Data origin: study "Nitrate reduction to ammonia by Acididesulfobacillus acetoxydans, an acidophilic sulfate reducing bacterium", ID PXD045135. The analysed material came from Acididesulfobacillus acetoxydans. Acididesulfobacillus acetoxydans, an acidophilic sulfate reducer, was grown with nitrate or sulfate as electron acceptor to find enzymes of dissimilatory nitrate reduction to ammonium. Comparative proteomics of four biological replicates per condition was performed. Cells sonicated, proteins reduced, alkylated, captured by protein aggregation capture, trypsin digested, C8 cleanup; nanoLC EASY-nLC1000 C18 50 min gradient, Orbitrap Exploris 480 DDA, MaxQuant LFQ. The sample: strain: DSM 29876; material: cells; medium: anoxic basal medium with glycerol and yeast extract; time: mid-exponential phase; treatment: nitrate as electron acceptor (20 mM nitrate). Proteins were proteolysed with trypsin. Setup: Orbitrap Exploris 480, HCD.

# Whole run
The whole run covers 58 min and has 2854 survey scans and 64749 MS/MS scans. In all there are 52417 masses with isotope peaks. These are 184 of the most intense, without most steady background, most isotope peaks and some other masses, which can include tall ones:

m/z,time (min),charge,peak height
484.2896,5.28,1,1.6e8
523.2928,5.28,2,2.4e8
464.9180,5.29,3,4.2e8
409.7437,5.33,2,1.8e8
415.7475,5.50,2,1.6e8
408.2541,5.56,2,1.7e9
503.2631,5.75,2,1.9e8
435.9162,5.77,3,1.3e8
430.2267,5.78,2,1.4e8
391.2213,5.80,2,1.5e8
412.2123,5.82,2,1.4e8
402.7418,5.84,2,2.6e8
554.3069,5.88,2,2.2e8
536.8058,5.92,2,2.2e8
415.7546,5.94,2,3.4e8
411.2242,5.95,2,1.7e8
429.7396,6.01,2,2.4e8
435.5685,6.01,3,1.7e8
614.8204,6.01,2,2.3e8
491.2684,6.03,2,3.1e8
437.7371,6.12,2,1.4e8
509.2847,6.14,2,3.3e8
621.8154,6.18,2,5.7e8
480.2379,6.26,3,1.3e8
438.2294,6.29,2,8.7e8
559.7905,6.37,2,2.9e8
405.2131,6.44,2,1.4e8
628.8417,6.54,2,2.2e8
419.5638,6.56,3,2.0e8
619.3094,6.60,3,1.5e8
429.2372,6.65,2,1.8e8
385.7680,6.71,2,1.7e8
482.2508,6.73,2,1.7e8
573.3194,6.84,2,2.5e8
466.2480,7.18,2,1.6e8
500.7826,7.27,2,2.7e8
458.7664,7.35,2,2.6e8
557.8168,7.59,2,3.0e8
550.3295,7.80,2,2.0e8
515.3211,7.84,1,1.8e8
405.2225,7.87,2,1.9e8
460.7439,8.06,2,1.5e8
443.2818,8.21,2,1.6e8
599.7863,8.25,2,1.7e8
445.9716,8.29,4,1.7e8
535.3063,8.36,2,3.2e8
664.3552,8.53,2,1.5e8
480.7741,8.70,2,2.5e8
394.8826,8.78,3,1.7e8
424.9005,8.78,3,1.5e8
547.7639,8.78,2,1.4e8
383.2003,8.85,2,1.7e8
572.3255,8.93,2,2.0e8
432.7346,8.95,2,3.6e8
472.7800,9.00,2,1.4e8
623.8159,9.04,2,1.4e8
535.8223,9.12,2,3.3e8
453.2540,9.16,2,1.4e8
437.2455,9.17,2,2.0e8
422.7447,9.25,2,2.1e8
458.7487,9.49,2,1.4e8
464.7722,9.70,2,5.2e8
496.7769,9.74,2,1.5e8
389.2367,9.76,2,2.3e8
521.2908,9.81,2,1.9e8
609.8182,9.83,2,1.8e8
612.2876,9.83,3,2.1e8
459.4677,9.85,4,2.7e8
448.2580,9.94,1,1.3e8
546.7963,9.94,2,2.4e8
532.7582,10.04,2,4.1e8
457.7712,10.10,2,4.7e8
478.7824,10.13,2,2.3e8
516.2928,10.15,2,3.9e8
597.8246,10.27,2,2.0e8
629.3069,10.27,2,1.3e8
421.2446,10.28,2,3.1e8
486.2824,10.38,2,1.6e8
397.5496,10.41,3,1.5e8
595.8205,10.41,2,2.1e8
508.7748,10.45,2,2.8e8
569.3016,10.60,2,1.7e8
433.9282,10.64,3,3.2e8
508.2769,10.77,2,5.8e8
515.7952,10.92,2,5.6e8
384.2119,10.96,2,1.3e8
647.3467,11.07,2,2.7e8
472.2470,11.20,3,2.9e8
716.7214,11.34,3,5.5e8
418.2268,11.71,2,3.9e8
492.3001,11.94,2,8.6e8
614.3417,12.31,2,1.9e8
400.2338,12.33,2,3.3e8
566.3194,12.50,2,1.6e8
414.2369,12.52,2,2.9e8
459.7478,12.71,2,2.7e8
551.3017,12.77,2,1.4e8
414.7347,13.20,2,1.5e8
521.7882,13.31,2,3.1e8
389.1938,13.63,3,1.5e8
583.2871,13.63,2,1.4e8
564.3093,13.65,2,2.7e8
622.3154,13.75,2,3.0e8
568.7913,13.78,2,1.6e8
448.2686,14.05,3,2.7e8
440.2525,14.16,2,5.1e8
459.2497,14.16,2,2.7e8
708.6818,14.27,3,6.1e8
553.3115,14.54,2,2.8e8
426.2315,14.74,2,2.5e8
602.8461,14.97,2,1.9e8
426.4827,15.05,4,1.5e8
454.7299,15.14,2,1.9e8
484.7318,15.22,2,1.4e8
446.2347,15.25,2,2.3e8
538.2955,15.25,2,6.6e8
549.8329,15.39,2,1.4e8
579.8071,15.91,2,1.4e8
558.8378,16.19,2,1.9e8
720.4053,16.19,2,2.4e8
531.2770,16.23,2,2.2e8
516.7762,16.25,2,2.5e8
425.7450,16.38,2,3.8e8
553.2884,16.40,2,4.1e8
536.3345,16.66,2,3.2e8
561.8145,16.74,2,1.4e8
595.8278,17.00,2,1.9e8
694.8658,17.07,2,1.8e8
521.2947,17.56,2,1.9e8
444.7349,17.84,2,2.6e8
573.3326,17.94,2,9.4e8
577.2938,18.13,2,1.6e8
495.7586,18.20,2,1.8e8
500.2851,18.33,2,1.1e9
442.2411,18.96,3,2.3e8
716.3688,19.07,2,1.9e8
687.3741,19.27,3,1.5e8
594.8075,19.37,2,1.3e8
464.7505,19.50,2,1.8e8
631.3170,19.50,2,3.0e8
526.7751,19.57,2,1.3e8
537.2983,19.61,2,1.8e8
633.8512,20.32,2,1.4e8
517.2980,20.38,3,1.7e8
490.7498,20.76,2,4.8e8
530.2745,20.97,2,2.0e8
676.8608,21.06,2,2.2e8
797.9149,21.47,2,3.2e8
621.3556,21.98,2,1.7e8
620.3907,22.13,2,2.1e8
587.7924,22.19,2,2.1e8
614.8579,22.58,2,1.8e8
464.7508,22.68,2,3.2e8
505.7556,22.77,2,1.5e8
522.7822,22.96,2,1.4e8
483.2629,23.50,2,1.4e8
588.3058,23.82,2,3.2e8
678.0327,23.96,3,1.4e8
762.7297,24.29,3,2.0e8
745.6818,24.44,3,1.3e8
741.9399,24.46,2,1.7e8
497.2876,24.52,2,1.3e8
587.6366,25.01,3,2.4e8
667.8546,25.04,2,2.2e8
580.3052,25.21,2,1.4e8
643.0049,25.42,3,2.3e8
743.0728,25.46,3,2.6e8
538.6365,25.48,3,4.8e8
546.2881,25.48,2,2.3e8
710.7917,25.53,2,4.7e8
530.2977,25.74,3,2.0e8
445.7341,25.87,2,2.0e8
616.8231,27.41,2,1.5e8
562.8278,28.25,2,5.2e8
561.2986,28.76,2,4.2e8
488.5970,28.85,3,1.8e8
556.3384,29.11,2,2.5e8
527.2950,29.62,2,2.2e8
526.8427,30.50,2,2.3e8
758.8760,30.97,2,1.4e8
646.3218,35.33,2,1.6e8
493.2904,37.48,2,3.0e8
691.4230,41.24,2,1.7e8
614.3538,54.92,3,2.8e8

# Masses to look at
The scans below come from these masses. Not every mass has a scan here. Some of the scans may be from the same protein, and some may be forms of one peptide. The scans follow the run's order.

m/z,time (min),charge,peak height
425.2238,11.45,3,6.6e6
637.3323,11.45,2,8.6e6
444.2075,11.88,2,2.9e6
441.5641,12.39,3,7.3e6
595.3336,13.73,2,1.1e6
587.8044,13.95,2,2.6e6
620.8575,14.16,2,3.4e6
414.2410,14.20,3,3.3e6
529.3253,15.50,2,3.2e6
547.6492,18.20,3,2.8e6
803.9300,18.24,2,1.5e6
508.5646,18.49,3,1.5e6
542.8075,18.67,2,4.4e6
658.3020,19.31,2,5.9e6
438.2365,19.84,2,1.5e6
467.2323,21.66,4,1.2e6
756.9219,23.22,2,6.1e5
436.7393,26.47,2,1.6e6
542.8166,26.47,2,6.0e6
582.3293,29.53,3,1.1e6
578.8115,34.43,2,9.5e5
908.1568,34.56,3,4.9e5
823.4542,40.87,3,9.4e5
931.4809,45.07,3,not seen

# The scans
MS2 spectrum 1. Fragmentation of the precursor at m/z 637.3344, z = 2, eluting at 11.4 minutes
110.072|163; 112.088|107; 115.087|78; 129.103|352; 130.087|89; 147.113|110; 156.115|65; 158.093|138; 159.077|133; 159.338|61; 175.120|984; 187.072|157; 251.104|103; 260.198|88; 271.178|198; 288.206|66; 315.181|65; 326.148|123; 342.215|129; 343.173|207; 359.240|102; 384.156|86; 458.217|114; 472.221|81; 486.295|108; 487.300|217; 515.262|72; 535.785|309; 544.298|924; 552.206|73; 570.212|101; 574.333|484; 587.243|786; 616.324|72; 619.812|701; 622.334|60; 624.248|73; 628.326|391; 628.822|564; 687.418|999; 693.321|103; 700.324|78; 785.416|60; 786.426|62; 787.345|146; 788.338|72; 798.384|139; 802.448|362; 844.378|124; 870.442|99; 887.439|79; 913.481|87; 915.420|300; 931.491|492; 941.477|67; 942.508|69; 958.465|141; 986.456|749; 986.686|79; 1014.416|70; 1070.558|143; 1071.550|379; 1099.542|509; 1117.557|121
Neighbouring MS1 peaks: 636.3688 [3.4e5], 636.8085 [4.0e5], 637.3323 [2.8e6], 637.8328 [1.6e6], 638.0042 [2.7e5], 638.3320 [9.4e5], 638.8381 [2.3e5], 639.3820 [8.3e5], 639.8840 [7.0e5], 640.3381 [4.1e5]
Explained peaks: 687.418 -> y7, 175.120 -> y1, 544.298 -> y10^2, 587.243 -> b5, 986.456 -> b10, 628.822 -> p-NH3^2, 1099.542 -> b11, 931.491 -> y9, 574.333 -> y6, 628.326 -> p-H2O^2, 1071.550 -> a11, 802.448 -> y8, 535.785 -> y10-NH3^2, 915.420 -> b9, 487.300 -> y5, 343.173 -> b3, 271.178 -> y2-NH3, 187.072 -> b2, 1070.558 -> y10-NH3, 958.465 -> a10, 158.093 -> y1-NH3, 159.077 -> a2, 342.215 -> y3-NH3, 844.378 -> b8, 326.148 -> b3-NH3, 458.217 -> b9^2, 112.088 -> imm R-NH3, 359.240 -> y3, 570.212 -> b5-NH3, 913.481 -> y9-H2O, 472.221 -> b4, 700.324 -> b6, 288.206 -> y2, 315.181 -> a3, 786.426 -> y8-NH3 isotope, 785.416 -> y8-NH3
Interpretation: GEREDLSGAALR
Probability correct: 99%

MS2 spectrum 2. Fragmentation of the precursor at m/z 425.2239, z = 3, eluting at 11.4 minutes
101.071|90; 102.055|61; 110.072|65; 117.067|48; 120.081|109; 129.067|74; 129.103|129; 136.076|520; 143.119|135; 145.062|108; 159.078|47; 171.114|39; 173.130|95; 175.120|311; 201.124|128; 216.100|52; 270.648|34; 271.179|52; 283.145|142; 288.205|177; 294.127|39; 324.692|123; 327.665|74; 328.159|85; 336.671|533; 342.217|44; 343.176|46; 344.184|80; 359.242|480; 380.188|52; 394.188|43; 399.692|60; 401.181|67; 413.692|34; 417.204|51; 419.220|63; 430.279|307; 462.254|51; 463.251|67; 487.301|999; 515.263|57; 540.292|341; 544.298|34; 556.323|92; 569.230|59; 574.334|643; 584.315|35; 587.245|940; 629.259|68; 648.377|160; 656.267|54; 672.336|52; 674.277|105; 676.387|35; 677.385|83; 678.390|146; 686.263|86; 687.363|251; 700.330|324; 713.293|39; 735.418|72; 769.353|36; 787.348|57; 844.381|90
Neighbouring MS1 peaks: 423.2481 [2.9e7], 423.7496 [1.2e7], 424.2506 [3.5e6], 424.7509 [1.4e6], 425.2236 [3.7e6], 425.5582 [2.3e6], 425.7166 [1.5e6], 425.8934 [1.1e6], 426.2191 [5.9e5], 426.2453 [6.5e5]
Same neutral mass as scan 1, in a different charge state and at about the same time. Shared peaks include scan 1's b6, b8, y1, y2, y3, y5, y6 and y10^2.
Explained peaks: 487.301 -> y5, 587.245 -> b5, 574.334 -> y6, 359.242 -> y3, 700.330 -> b6, 175.120 -> y1, 430.279 -> y4, 288.205 -> y2, 201.124 -> int(LS), 145.062 -> int(SG), 173.130 -> int(LS-CO), 556.323 -> y6-H2O, 844.381 -> b8, 101.071 -> int(GA-CO), 129.067 -> int(GA), 401.181 -> int(RED), 419.220 -> p-H2O^3, 102.055 -> imm E, 569.230 -> b5-H2O, 271.179 -> y2-NH3, 216.100 -> int(SGA), 672.336 -> a6, 117.067 -> int(SG-CO), 159.078 -> a2, 343.176 -> b3, 342.217 -> y3-NH3, 394.188 -> b7^2, 294.127 -> b5^2, 769.353 -> b7-H2O, 544.298 -> y10^2, 413.692 -> b8-H2O^2
Interpretation: GEREDLSGAALR
Probability correct: 99%

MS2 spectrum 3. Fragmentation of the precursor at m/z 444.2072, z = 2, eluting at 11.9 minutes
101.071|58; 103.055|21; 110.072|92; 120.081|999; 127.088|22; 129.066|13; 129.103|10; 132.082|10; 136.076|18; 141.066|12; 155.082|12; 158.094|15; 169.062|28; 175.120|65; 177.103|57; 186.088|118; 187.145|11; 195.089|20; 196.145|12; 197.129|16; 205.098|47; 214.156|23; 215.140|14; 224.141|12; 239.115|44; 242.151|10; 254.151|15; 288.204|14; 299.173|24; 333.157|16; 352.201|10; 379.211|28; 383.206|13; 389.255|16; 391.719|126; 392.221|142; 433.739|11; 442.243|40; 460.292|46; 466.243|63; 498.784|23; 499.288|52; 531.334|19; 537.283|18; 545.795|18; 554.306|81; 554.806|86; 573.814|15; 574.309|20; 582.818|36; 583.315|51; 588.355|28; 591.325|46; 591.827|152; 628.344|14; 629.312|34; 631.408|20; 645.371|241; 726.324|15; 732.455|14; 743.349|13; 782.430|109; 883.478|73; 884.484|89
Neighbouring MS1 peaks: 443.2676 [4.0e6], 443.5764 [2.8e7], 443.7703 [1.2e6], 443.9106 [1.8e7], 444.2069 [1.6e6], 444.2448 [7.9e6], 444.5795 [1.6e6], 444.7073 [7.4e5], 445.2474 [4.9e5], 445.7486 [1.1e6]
Explained peaks: 120.081 -> imm F, 175.120 -> y1, 466.243 -> y4, 629.312 -> y5, 379.211 -> y3, 136.076 -> imm Y, 726.324 -> y6-NH3, 158.094 -> y1-NH3, 743.349 -> y6
Interpretation: GSNYSFGR
Probability correct: 99%
Probably mixed in: FGQLTHGQATIR, 3+, precursor 443.58. Ions: 205.098 -> b2, 288.204 -> y2, 333.157 -> b3, 389.255 -> y3, 460.292 -> y4, 645.371 -> y6, 782.430 -> y7, 883.478 -> y8

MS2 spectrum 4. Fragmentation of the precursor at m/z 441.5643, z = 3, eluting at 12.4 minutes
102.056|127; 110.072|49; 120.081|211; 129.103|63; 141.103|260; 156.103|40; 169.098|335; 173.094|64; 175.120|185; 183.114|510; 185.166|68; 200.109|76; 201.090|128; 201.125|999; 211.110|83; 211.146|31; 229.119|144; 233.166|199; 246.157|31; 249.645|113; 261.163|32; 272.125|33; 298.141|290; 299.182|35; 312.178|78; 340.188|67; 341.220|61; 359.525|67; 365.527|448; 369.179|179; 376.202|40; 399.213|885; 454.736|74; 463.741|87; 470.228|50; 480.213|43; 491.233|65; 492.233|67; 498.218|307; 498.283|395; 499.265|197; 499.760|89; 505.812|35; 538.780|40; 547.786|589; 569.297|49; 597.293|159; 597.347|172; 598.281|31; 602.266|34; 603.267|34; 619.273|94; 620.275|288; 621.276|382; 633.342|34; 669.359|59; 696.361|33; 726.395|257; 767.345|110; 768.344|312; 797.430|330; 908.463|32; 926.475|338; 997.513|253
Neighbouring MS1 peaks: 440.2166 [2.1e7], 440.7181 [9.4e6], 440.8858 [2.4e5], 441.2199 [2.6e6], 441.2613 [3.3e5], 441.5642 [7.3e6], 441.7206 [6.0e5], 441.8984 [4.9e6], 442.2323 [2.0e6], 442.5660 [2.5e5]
Explained peaks: 201.125 -> a2, 399.213 -> y3, 547.786 -> y10^2, 365.527 -> y10^3, 498.283 -> y4, 926.475 -> y8, 169.098 -> int(PA), 797.430 -> y7, 298.141 -> int(PAE), 141.103 -> int(PA-CO), 726.395 -> y6, 997.513 -> y9, 499.265 -> y9^2, 175.120 -> y1, 369.179 -> int(PAEA), 597.347 -> y5, 597.293 -> b6, 229.119 -> b2, 201.090 -> int(AE), 102.056 -> a1, 249.645 -> y4^2, 463.741 -> y8^2, 211.110 -> b2-H2O, 312.178 -> y2, 200.109 -> y3^2, 454.736 -> y8-H2O^2, 173.094 -> int(AE-CO), 569.297 -> a6, 110.072 -> imm H, 538.780 -> y10-H2O^2, 299.182 -> y5^2, 272.125 -> int(AEA), 908.463 -> y8-H2O
Interpretation: EVPAEAEVVSHR
Probability correct: 99%

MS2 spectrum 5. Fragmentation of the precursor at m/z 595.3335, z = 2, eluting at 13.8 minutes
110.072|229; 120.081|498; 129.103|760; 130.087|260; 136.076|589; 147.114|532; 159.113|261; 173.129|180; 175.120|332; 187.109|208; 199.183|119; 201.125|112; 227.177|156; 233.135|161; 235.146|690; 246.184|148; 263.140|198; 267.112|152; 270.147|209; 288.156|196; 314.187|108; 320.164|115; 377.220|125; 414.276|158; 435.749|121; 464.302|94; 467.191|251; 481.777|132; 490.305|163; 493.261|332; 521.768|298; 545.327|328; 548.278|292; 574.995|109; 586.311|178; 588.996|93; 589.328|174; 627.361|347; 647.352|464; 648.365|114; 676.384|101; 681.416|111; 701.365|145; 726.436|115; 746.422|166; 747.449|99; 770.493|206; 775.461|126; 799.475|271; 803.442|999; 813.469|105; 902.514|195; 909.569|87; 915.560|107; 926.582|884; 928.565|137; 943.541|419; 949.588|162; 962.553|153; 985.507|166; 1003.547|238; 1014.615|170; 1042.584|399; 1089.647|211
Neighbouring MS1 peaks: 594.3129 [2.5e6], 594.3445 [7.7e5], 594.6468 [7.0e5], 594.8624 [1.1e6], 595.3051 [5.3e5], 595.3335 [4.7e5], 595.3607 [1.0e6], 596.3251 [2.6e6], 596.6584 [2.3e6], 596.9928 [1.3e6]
Explained peaks: 803.442 -> y8, 647.352 -> y6, 175.120 -> y1, 548.278 -> y5, 159.113 -> a2, 1003.547 -> y10, 270.147 -> b3-H2O, 187.109 -> b2, 288.156 -> b3, 902.514 -> y9, 746.422 -> y7
Interpretation: SVTVGVVSATNR
Probability correct: 99%

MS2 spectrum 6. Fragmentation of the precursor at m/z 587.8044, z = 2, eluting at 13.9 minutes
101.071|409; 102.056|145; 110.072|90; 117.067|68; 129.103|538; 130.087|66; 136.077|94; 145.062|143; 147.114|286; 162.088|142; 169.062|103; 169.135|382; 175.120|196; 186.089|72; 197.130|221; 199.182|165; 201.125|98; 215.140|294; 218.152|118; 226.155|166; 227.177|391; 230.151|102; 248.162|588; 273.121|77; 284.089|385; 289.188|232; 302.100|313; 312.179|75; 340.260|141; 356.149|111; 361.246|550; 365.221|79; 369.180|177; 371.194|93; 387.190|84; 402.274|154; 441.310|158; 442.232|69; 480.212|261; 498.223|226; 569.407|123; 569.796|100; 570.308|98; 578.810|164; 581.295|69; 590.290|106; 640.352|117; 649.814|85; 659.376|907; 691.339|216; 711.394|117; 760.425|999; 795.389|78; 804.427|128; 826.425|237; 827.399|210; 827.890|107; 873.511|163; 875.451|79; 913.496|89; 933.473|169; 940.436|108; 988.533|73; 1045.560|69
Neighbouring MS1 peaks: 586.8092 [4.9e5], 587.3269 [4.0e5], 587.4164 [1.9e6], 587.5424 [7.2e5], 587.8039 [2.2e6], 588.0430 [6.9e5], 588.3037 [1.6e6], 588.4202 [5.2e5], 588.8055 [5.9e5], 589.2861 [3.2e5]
Explained peaks: 760.425 -> y8, 659.376 -> y7, 129.103 -> y1-H2O, 284.089 -> b3-H2O, 302.100 -> b3, 147.114 -> y1, 289.188 -> y3, 498.223 -> b5-H2O, 873.511 -> y9, 402.274 -> y4, 102.056 -> a1, 218.152 -> y2, 169.062 -> b2-H2O, 201.125 -> y2-NH3, 371.194 -> int(AGEI), 387.190 -> int(GDLT), 988.533 -> y10, 1045.560 -> y11, 130.087 -> y1-NH3
Interpretation: EGDLTAGEIAAK
Probability correct: 99%
Probably mixed in: SGQPVPKPEEPM(+15.99)DLDATQVHR, 4+, precursor 587.54. Ions: 145.062 -> b2, 175.120 -> y1, 273.121 -> b3, 312.179 -> y2, 640.352 -> y5, 711.394 -> y6, 826.425 -> y7

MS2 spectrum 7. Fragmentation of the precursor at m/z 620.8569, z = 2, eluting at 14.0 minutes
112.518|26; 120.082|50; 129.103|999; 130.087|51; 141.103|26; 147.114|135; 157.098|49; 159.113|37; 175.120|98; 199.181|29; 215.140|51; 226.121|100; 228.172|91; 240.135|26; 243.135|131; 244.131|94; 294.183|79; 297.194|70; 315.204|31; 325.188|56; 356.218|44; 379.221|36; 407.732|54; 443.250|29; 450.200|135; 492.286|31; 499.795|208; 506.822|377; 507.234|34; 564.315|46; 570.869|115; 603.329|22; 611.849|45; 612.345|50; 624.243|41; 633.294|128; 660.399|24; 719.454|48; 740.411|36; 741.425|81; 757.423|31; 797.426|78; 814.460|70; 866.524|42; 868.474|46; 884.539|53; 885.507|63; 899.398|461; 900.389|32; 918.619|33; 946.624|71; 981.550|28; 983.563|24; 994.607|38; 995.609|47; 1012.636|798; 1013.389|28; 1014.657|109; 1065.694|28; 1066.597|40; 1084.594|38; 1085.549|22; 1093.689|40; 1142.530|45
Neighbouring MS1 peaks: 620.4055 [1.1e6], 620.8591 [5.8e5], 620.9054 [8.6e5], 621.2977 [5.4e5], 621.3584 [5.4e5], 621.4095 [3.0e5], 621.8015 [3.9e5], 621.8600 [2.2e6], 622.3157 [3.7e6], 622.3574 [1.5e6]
Explained peaks: 499.795 -> y9^2, 243.135 -> b2, 175.120 -> y1, 797.426 -> y7-NH3, 814.460 -> y7, 885.507 -> y8, 407.732 -> y7^2, 215.140 -> a2, 612.345 -> p-NH3^2, 868.474 -> y8-NH3, 564.315 -> y10^2, 611.849 -> p-H2O^2, 356.218 -> b3, 1066.597 -> b10, 740.411 -> y6-NH3, 379.221 -> y6^2, 757.423 -> y6, 443.250 -> y8^2, 981.550 -> y9-NH3
Interpretation: LELAGPETVRR
Probability correct: 99%

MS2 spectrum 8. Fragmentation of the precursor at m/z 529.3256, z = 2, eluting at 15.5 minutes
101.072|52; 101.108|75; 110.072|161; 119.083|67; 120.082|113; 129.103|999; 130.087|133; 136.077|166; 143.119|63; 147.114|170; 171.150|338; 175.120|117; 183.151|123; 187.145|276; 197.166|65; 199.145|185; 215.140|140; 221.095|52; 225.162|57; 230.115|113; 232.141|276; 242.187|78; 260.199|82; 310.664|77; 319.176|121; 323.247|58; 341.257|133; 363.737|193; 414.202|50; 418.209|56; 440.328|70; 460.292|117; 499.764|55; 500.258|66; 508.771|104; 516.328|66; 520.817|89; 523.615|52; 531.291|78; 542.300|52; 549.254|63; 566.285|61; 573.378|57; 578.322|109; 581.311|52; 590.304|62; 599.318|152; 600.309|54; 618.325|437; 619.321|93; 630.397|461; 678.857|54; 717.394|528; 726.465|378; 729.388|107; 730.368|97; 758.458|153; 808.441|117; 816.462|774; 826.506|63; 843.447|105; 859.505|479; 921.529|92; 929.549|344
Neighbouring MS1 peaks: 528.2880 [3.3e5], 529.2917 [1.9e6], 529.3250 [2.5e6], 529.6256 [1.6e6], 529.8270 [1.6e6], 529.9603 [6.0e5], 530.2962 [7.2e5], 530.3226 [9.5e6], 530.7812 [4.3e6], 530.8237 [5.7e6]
Explained peaks: 816.462 -> y8, 717.394 -> y7, 618.325 -> y6, 929.549 -> y9, 232.141 -> y2, 341.257 -> b3, 175.120 -> y1, 520.817 -> p-NH3^2, 531.291 -> y5, 242.187 -> b2, 101.108 -> a1, 440.328 -> b4, 826.506 -> b8, 323.247 -> b3-H2O, 225.162 -> b2-NH3, 418.209 -> y4, 600.309 -> y6-H2O
Interpretation: KLVVSLADGR
Probability correct: 99%

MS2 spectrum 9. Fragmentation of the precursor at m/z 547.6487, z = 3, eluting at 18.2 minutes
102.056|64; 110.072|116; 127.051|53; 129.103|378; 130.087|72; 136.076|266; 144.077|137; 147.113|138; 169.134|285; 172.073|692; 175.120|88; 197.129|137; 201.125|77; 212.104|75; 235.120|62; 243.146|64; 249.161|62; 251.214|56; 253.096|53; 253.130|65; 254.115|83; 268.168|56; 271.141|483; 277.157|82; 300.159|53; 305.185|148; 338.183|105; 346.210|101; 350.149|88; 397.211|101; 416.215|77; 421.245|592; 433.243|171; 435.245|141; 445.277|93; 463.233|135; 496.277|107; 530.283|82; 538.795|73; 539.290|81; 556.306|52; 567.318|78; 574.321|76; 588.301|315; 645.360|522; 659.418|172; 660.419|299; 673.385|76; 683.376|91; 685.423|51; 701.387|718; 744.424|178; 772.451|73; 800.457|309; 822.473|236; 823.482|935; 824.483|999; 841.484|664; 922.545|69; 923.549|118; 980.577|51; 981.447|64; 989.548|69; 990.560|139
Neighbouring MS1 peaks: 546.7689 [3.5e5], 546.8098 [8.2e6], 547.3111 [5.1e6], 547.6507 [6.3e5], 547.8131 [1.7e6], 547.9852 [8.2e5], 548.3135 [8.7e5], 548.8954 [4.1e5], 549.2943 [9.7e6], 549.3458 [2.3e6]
Explained peaks: 823.482 -> y8-H2O, 701.387 -> b7, 841.484 -> y8, 421.245 -> y8^2, 645.360 -> y6, 129.103 -> y1-H2O, 588.301 -> b6, 800.457 -> b8, 169.134 -> int(VP-CO), 744.424 -> y7, 147.113 -> y1, 197.129 -> int(VP), 496.277 -> int(PVAEV), 397.211 -> int(PVAE), 346.210 -> y3, 445.277 -> y4, 683.376 -> b7-H2O, 567.318 -> int(PVAEVA), 574.321 -> y5, 130.087 -> y1-NH3, 922.545 -> y9-H2O, 102.056 -> imm E, 268.168 -> int(PVA), 300.159 -> int(VAE), 556.306 -> y5-H2O
Interpretation: KTGATELVPVAEVAQK
Probability correct: 99%
Probably mixed in: NGVYLIQGTK, 2+, precursor 546.81. Ions: 172.073 -> b2, 271.141 -> b3, 305.185 -> y3, 433.243 -> y4, 822.473 -> y7

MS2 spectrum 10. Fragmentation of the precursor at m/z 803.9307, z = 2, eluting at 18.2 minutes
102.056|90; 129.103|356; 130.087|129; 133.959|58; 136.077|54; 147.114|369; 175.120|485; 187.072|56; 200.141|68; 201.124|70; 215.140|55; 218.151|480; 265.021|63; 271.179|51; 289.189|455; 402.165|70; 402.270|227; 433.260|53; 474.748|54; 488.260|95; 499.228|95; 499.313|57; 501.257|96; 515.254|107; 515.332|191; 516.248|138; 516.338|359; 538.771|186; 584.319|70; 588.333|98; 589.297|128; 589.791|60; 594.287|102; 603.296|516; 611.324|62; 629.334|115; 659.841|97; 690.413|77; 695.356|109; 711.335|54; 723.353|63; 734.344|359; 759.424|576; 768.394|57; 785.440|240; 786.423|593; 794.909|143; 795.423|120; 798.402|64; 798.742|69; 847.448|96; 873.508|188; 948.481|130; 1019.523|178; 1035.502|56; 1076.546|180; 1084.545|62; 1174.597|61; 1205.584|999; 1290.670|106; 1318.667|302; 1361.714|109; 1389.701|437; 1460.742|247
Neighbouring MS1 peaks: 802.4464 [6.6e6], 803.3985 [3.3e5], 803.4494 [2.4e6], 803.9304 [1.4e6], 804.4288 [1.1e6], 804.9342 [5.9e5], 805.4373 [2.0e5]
Relative to scan 6, the neutral mass is about 432.25 Da heavier. The peaks in common include that scan's y1, y2, y3, y4 and y9. Moved by the same mass: scan 6's b3 to 734.344 (b6 here).
Explained peaks: 1205.584 -> b11, 603.296 -> b11^2, 218.151 -> y2, 289.189 -> y3, 1389.701 -> b13, 147.114 -> y1, 734.344 -> b6, 129.103 -> y1-H2O, 1318.667 -> b12, 1460.742 -> b14, 402.270 -> y4, 873.508 -> y9, 538.771 -> b10^2, 1076.546 -> b10, 1019.523 -> b9, 794.909 -> p-H2O^2, 948.481 -> b8, 130.087 -> y1-NH3, 795.423 -> p-NH3^2, 695.356 -> b13^2, 1361.714 -> a13, 1290.670 -> a12, 594.287 -> b11-H2O^2, 588.333 -> y6, 659.841 -> b12^2, 847.448 -> b7, 501.257 -> b9-H2O^2, 102.056 -> imm E, 201.124 -> y2-NH3, 200.141 -> y2-H2O, 1174.597 -> y12, 187.072 -> int(EG), 215.140 -> int(LT), 136.077 -> imm Y, 474.748 -> b8^2, 433.260 -> b3, 271.179 -> y3-H2O
Interpretation: YLREGDLTAGEIAAK
Probability correct: 99%

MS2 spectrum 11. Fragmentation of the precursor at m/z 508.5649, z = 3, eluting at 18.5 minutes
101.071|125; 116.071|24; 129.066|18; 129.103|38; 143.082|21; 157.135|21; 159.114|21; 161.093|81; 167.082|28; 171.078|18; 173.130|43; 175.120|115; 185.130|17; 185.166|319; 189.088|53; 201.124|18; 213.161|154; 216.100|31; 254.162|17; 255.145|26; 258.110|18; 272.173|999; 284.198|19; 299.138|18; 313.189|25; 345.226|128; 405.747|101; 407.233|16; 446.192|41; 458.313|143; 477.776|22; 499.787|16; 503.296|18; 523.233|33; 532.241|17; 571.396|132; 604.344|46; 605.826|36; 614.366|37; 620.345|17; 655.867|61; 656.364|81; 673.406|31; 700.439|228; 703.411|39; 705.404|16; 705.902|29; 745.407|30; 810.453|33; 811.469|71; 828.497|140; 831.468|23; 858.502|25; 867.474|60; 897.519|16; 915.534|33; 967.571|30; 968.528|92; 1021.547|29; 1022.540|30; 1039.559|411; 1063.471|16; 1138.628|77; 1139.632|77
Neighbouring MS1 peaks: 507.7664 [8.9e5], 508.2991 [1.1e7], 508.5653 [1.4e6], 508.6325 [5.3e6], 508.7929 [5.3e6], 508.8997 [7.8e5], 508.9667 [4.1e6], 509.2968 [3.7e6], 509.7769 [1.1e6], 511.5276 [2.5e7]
Explained peaks: 129.103 -> y1-H2O, 523.233 -> y9-H2O^2, 532.241 -> y9^2, 1063.471 -> y9
Interpretation: EMTVEEATHDSFK
Probability correct: 60%
Probably mixed in: TSQEIIGLR, 2+, precursor 508.80. Ions: 175.120 -> y1, 189.088 -> b2, 345.226 -> y3, 446.192 -> b4, 571.396 -> y5, 700.439 -> y6, 828.497 -> y7

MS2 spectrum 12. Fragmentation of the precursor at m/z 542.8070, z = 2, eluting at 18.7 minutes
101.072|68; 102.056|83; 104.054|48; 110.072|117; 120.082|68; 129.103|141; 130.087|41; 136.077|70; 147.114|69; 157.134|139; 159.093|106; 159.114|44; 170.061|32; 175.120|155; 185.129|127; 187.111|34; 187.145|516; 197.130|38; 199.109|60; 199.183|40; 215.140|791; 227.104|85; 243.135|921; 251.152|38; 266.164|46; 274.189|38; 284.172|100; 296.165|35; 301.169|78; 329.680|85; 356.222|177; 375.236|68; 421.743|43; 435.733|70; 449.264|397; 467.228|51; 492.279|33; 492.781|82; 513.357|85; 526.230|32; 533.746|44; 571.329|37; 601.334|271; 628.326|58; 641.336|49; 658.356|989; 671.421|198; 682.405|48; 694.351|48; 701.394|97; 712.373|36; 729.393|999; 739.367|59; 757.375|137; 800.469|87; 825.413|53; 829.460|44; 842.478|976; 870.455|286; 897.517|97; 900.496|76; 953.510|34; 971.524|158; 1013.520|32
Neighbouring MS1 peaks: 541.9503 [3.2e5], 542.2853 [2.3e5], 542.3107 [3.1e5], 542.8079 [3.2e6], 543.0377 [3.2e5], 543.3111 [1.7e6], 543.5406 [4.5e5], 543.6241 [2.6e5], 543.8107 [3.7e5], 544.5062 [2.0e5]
Compared with scan 7, this peptide measures about 156.10 Da lighter. Recurring here: scan 7's b2, b3 and y1. Shifted by that mass, divided by the ion's charge: scan 7's y6 to 601.334 (y5 here), y6^2 to 301.169 (y5^2 here), y7 to 658.356 (y6 here), y7^2 to 329.680 (y6^2 here), y8 to 729.393 (y7 here).
Explained peaks: 729.393 -> y7, 658.356 -> y6, 842.478 -> y8, 243.135 -> b2, 215.140 -> a2, 601.334 -> y5, 356.222 -> b3, 971.524 -> y9, 175.120 -> y1, 157.134 -> int(LA-CO), 185.129 -> int(LA), 227.104 -> int(PE), 329.680 -> y6^2, 102.056 -> imm E, 301.169 -> y5^2, 375.236 -> y3, 199.109 -> int(PE-CO), 421.743 -> y8^2, 274.189 -> y2, 712.373 -> y7-NH3, 953.510 -> y9-H2O
Interpretation: LELAGPETVR
Probability correct: 99%

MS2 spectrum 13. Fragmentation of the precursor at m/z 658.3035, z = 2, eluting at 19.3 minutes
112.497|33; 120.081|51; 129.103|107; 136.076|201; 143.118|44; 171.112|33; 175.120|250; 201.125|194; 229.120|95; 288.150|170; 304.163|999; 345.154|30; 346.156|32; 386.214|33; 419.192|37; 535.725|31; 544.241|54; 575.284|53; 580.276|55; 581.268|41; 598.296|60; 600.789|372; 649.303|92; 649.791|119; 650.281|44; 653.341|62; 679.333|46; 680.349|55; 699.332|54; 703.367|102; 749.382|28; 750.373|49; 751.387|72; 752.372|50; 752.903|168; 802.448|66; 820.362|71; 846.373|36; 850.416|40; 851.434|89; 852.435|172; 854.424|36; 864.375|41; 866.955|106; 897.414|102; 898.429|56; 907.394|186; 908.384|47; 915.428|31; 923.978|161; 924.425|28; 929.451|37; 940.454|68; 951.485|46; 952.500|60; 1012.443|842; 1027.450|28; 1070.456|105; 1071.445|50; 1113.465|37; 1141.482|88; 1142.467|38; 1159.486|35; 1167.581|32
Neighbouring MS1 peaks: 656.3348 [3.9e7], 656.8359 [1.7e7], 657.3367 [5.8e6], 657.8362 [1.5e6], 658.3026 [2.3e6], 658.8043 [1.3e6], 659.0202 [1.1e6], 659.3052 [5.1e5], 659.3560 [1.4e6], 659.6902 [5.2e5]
Explained peaks: 304.163 -> y2, 1012.443 -> b8, 600.789 -> y9^2, 175.120 -> y1, 136.076 -> imm Y, 201.125 -> a2, 907.394 -> y7-NH3, 649.791 -> p-NH3^2, 1070.456 -> y8-NH3, 897.414 -> b7, 229.120 -> b2, 649.303 -> p-H2O^2, 1141.482 -> b9, 820.362 -> y6-NH3, 544.241 -> y8^2, 575.284 -> y4, 120.081 -> imm F, 419.192 -> y3, 535.725 -> y8-NH3^2, 924.425 -> y7
Interpretation: DLYSFDRDER
Probability correct: 99%

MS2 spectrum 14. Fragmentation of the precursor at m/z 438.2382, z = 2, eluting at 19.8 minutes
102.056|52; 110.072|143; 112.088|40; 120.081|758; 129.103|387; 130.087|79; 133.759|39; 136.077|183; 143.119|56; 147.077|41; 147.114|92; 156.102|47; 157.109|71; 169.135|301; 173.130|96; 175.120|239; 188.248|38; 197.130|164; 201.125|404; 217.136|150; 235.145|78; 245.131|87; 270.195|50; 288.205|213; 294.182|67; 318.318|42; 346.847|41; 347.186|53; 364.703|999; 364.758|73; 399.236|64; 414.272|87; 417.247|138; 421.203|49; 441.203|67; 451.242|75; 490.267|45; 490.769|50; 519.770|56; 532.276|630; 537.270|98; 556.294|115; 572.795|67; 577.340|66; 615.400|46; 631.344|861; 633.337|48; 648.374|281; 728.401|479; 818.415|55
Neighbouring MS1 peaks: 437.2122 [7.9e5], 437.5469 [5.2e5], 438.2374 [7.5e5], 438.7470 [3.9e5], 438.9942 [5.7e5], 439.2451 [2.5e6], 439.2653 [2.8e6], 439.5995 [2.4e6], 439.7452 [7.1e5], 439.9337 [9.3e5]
Explained peaks: 364.703 -> y6^2, 631.344 -> y5, 120.081 -> imm F, 532.276 -> y4, 728.401 -> y6, 169.135 -> int(PV-CO), 175.120 -> y1, 288.205 -> y2, 197.130 -> int(PV), 217.136 -> a2, 417.247 -> y3, 245.131 -> b2, 157.109 -> y1-H2O, 441.203 -> int(PVDE), 399.236 -> y3-H2O, 102.056 -> imm E, 270.195 -> y2-H2O, 112.088 -> imm R-NH3
Interpretation: FPVDELR
Probability correct: 99%

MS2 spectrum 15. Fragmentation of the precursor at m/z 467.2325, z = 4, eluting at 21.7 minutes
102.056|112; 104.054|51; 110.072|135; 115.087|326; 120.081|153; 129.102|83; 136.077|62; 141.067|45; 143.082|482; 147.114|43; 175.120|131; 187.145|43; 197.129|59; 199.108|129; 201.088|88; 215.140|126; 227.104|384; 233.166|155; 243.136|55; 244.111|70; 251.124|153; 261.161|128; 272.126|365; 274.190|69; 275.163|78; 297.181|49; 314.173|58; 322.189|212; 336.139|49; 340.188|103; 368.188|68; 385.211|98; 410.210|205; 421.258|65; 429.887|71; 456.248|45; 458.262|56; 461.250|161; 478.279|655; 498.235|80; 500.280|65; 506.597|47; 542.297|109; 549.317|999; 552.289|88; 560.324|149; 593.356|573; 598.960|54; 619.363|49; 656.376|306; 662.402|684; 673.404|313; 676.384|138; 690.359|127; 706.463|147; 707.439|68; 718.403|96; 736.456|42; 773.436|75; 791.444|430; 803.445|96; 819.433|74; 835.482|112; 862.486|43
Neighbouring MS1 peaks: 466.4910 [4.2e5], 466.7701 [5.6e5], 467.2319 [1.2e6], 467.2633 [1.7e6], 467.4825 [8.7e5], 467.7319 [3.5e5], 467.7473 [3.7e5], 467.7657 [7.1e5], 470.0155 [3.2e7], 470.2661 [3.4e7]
Explained peaks: 322.189 -> y2, 410.210 -> y6^2, 120.081 -> imm F, 110.072 -> imm H, 175.120 -> y1, 690.359 -> y11^2, 102.056 -> imm E, 552.289 -> y9^2, 136.077 -> imm Y, 598.960 -> y14^3
Interpretation: ADYHYLNAVPERDFR
Probability correct: 90%
Probably mixed in: AAELAGFVR, 2+, precursor 467.26. Ions: 143.082 -> b2, 272.126 -> b3, 274.190 -> y2, 385.211 -> b4, 421.258 -> y3, 456.248 -> b5, 478.279 -> y4, 549.317 -> y5, 662.402 -> y6, 791.444 -> y7, 862.486 -> y8

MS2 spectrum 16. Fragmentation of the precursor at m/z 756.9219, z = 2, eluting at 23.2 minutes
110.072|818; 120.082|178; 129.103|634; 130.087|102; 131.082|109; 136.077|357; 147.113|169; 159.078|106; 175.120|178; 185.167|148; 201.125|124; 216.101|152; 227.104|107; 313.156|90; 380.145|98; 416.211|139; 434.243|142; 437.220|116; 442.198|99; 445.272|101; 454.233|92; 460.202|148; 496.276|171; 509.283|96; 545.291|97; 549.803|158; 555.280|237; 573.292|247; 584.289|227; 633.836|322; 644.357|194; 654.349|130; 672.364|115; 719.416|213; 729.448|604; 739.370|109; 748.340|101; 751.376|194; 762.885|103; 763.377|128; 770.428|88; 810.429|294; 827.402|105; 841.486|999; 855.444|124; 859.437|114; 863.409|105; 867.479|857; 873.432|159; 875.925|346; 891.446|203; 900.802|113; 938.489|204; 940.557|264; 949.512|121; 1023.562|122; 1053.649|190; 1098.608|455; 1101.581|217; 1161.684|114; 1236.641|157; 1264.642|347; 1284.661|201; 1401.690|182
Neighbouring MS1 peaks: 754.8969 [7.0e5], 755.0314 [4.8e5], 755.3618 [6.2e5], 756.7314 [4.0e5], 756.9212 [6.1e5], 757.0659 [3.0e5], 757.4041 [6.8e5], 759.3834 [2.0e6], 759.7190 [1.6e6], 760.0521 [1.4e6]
Relative to scan 9, the neutral mass is about 128.10 Da lighter. The peaks in common include that scan's y1 and y8. Moved by the same mass: scan 9's b6 to 460.202 (b5 here), b7 to 573.292 (b6 here), b8 to 672.364 (b7 here).
Explained peaks: 841.486 -> y8, 129.103 -> y1-H2O, 940.557 -> y9, 573.292 -> b6, 555.280 -> b6-H2O, 1053.649 -> y10, 147.113 -> y1, 460.202 -> b5, 654.349 -> b7-H2O, 672.364 -> b7, 131.082 -> a2, 159.078 -> b2, 130.087 -> y1-NH3, 442.198 -> b5-H2O, 313.156 -> b4-H2O
Interpretation: TGATELVPVAEVAQK
Probability correct: 90%

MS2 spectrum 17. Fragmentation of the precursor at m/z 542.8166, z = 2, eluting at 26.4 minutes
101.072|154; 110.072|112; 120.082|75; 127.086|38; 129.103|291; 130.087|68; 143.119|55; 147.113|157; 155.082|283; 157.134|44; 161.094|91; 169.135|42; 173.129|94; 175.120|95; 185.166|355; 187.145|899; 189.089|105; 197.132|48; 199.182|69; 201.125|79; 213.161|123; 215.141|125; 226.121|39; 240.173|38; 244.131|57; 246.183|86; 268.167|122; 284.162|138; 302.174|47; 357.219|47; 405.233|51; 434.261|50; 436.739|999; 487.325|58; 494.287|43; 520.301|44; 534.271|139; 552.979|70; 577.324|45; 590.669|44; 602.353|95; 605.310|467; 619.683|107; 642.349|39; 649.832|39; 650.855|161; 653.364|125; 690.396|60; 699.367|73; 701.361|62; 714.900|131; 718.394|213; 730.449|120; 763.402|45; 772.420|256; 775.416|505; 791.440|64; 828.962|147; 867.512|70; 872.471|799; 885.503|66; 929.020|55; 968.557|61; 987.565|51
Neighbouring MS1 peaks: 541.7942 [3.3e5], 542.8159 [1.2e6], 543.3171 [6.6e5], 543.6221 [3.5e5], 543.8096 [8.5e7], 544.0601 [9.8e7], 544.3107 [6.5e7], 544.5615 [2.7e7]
Explained peaks: 436.739 -> y8^2, 872.471 -> y8, 775.416 -> y7, 605.310 -> y5, 185.166 -> a2, 155.082 -> int(PG), 718.394 -> y6, 534.271 -> y4, 213.161 -> b2, 268.167 -> int(PGI), 175.120 -> y1, 701.361 -> y6-NH3, 405.233 -> y3, 197.132 -> int(VP), 169.135 -> int(VP-CO), 127.086 -> int(PG-CO)
Interpretation: IVPGIAEVMR
Probability correct: 99%
Probably mixed in: TLTSLIDKFNATHKDIQVK, 4+, precursor 543.81. Ions: 147.113 -> y1, 215.141 -> b2, 246.183 -> y2, 487.325 -> y4, 602.353 -> y5, 730.449 -> y6, 867.512 -> y7, 968.557 -> y8

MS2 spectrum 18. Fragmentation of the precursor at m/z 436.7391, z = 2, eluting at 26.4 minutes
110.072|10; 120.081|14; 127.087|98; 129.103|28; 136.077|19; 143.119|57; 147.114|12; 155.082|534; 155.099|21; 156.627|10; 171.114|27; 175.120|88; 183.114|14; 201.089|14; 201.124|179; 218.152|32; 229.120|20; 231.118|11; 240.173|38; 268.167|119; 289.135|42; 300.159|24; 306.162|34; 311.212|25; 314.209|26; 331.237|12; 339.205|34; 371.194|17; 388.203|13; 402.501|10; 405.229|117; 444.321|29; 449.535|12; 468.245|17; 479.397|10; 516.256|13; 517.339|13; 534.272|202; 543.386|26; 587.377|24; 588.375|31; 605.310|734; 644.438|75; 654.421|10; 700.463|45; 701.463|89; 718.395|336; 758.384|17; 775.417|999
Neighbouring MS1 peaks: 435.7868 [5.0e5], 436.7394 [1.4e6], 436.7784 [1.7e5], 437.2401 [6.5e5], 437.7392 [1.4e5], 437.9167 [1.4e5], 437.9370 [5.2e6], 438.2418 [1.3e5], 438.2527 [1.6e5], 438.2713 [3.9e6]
Against scan 17, this peptide measures about 212.15 Da lighter. The two peak together, so the shorter may have broken off the longer in the ion source. Shared peaks include scan 17's y1, y3, y4, y5, y6 and y7.
Explained peaks: 775.417 -> y7, 605.310 -> y5, 155.082 -> b2, 718.395 -> y6, 534.272 -> y4, 201.124 -> int(EV-CO), 268.167 -> b3, 405.229 -> y3, 127.087 -> a2, 175.120 -> y1, 143.119 -> int(GI-CO), 289.135 -> y2-NH3, 240.173 -> a3, 306.162 -> y2, 339.205 -> b4, 171.114 -> int(GI), 311.212 -> a4, 300.159 -> int(AEV), 229.120 -> int(EV), 468.245 -> b5, 758.384 -> y7-NH3, 371.194 -> int(GIAE), 201.089 -> int(AE), 231.118 -> int(VM)
Interpretation: PGIAEVMR
Probability correct: 99%

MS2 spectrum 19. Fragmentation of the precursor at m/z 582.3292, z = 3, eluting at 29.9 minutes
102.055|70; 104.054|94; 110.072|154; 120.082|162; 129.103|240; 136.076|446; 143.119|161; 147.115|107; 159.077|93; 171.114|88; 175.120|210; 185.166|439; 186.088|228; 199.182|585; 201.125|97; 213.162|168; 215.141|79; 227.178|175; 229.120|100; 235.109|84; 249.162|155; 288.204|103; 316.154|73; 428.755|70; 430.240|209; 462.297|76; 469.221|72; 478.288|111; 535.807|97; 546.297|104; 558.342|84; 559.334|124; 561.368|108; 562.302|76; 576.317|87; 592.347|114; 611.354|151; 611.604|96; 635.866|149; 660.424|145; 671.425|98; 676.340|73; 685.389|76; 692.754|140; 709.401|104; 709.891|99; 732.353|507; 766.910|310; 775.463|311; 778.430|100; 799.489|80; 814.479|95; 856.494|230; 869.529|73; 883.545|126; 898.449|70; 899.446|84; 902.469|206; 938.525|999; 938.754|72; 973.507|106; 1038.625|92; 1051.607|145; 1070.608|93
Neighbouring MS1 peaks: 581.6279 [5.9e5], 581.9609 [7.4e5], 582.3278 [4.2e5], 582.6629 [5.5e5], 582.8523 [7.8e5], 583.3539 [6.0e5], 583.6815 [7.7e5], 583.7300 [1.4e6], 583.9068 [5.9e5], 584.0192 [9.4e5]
Explained peaks: 185.166 -> a2, 766.910 -> y14^2, 856.494 -> y8, 175.120 -> y1, 430.240 -> y4, 213.162 -> b2, 120.082 -> imm F, 635.866 -> y12^2, 592.347 -> y11^2, 478.288 -> y9^2, 709.401 -> y13^2, 671.425 -> y6, 535.807 -> y10^2, 1070.608 -> y10, 576.317 -> p-H2O^3, 558.342 -> y5, 799.489 -> y7, 562.302 -> b5, 316.154 -> int(SLD), 428.755 -> y8^2
Interpretation: VLDFSLDVGQIKPSAR
Probability correct: 99%
Probably mixed in: GQVEQDLAGLGEEELR, 3+, precursor 581.63. Ions: 186.088 -> b2, 288.204 -> y2, 546.297 -> y4, 732.353 -> y6, 902.469 -> y8, 973.507 -> y9

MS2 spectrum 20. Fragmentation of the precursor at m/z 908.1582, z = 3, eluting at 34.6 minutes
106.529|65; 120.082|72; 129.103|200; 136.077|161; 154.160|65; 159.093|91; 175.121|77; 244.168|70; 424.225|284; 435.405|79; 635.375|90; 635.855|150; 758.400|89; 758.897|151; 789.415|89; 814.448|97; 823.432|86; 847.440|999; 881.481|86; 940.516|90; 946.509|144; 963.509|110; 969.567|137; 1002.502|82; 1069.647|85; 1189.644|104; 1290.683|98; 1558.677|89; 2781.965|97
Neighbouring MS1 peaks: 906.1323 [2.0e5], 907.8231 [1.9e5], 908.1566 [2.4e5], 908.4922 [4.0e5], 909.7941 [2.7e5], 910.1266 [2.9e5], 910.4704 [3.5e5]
Explained peaks: 847.440 -> b15^2, 136.077 -> b2^2, 635.855 -> y10^2, 963.509 -> b9-NH3, 814.448 -> y13^2, 159.093 -> imm W, 175.121 -> y1
Interpretation: NREQGIPGKDELDQILLKADWQR
Probability correct: 55%
Could also be: EIARPFVGVVNSYTELVPGHMHLR as its M+1 isotope (confidence 15%)

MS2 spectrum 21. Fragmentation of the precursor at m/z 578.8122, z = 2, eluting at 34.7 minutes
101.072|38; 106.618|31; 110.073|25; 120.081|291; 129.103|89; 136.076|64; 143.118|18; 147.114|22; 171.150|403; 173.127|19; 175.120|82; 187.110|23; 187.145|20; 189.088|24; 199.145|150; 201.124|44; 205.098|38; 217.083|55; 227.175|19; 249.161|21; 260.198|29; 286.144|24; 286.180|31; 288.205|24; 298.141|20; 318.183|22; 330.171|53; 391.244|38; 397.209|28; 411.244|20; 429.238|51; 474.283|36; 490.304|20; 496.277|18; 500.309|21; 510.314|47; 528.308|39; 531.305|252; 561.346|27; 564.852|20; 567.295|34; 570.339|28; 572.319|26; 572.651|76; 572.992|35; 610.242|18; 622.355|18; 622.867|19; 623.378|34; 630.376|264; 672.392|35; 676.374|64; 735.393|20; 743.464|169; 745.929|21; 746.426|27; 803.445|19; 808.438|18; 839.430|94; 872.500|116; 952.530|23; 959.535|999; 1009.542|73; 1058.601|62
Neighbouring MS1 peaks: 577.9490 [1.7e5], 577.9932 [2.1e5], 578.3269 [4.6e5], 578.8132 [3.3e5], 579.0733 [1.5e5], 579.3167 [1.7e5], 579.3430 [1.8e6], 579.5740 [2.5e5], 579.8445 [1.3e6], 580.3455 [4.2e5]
Explained peaks: 120.081 -> imm F, 839.430 -> y7, 129.103 -> y1-H2O, 1009.542 -> y9, 676.374 -> y6, 136.076 -> imm Y, 205.098 -> b2, 391.244 -> y3, 260.198 -> y2, 561.346 -> y5, 952.530 -> y8, 318.183 -> b3, 147.114 -> y1, 490.304 -> y4, 496.277 -> y9-H2O^2
Interpretation: FGLYDAVMLK
Probability correct: 99%
Probably mixed in: VVSELVGWLR, 2+, precursor 579.34. Ions: 175.120 -> y1, 199.145 -> b2, 286.180 -> b3, 288.205 -> y2, 474.283 -> y3, 528.308 -> b5, 531.305 -> y4, 630.376 -> y5, 743.464 -> y6, 872.500 -> y7, 959.535 -> y8, 1058.601 -> y9

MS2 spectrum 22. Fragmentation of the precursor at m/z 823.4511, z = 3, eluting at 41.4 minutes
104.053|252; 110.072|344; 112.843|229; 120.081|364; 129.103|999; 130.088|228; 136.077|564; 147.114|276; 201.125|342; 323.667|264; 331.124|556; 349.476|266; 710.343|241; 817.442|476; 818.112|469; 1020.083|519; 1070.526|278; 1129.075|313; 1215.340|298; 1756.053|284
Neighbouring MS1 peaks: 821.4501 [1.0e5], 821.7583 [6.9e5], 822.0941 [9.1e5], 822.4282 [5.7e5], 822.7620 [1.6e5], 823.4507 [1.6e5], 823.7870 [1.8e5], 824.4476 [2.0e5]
Explained peaks: no ion series assigned
Interpretation: unidentified

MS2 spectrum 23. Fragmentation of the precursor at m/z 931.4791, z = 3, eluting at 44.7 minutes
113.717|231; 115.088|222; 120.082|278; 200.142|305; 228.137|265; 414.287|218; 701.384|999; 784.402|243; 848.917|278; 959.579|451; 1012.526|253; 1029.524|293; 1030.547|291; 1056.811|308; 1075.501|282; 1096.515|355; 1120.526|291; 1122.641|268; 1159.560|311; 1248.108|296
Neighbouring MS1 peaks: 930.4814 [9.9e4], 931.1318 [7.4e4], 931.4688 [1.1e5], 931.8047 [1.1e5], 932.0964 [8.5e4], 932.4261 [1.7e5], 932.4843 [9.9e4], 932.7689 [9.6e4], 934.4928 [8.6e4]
Explained peaks: no ion series assigned
Interpretation: unknown

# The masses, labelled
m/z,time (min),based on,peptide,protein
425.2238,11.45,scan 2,GEREDLSGAALR,Molybdenum cofactor synthesis protein (A0A8S0WMR7)
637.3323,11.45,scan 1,GEREDLSGAALR,Molybdenum cofactor synthesis protein (A0A8S0WMR7)
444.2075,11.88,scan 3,GSNYSFGR,Peptidase S1C (A0A8S0WE20)
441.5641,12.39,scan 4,EVPAEAEVVSHR,proS
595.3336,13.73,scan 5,SVTVGVVSATNR,Peptidase S1C (A0A8S0WE20)
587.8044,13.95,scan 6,EGDLTAGEIAAK,HTH ArsR-type DNA-binding domain protein (A0A8S0WWM1)
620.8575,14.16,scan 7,LELAGPETVRR,proS
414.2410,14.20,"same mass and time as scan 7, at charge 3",LELAGPETVRR,proS
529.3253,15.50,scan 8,KLVVSLADGR,Peptidase S1C (A0A8S0WE20)
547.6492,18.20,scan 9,KTGATELVPVAEVAQK,proS
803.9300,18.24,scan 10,YLREGDLTAGEIAAK,HTH ArsR-type DNA-binding domain protein (A0A8S0WWM1)
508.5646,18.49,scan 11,EMTVEEATHDSFK (uncertain),"asd, if the peptide is right"
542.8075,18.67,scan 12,LELAGPETVR,proS
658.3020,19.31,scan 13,DLYSFDRDER,proS
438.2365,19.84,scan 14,FPVDELR,asd
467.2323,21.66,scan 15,ADYHYLNAVPERDFR,proS
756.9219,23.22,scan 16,TGATELVPVAEVAQK,proS
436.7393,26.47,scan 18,PGIAEVMR,Molybdenum cofactor synthesis protein (A0A8S0WMR7)
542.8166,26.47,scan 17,IVPGIAEVMR,Molybdenum cofactor synthesis protein (A0A8S0WMR7)
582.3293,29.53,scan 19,VLDFSLDVGQIKPSAR,Probable nicotinate-nucleotide pyrophosphorylase [carboxylating] (A0A8S0WE80)
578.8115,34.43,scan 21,FGLYDAVMLK,Probable nicotinate-nucleotide pyrophosphorylase [carboxylating] (A0A8S0WE80)
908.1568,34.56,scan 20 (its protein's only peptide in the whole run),NREQGIPGKDELDQILLKADWQR (uncertain),"Methylated-DNA---cysteine methyltransferase domain protein (A0ABM9RI36), if the peptide is right (rests on one peptide)"
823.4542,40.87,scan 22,unknown,-
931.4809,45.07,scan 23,unknown,-

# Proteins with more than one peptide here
- Scans 1, 2, 17 and 18: 3 peptides of Molybdenum cofactor synthesis protein (DEACI_0603, A0A8S0WMR7). These scans cover residues 16-27 and 91-100 of its 167 residues.
- Scans 3, 5 and 8: 3 peptides of Peptidase S1C (DEACI_0399, A0A8S0WE20). These scans cover residues 6-13, 134-143 and 199-210 of its 381 residues.
- Scans 4, 7, 9, 12, 13, 15 and 16: 7 peptides of Proline--tRNA ligase (proS, A0A8S0WQD2). These scans cover residues 13-24, 159-168, 316-326, 365-379 and 548-563 of its 574 residues.
- Scans 6 and 10: 2 peptides of HTH ArsR-type DNA-binding domain protein (DEACI_1034, A0A8S0WWM1). These scans cover residues 22-36 of its 100 residues.
- Scans 19 and 21: 2 peptides of Probable nicotinate-nucleotide pyrophosphorylase [carboxylating] (DEACI_0556, A0A8S0WE80). These scans cover residues 155-164 and 268-283 of its 297 residues.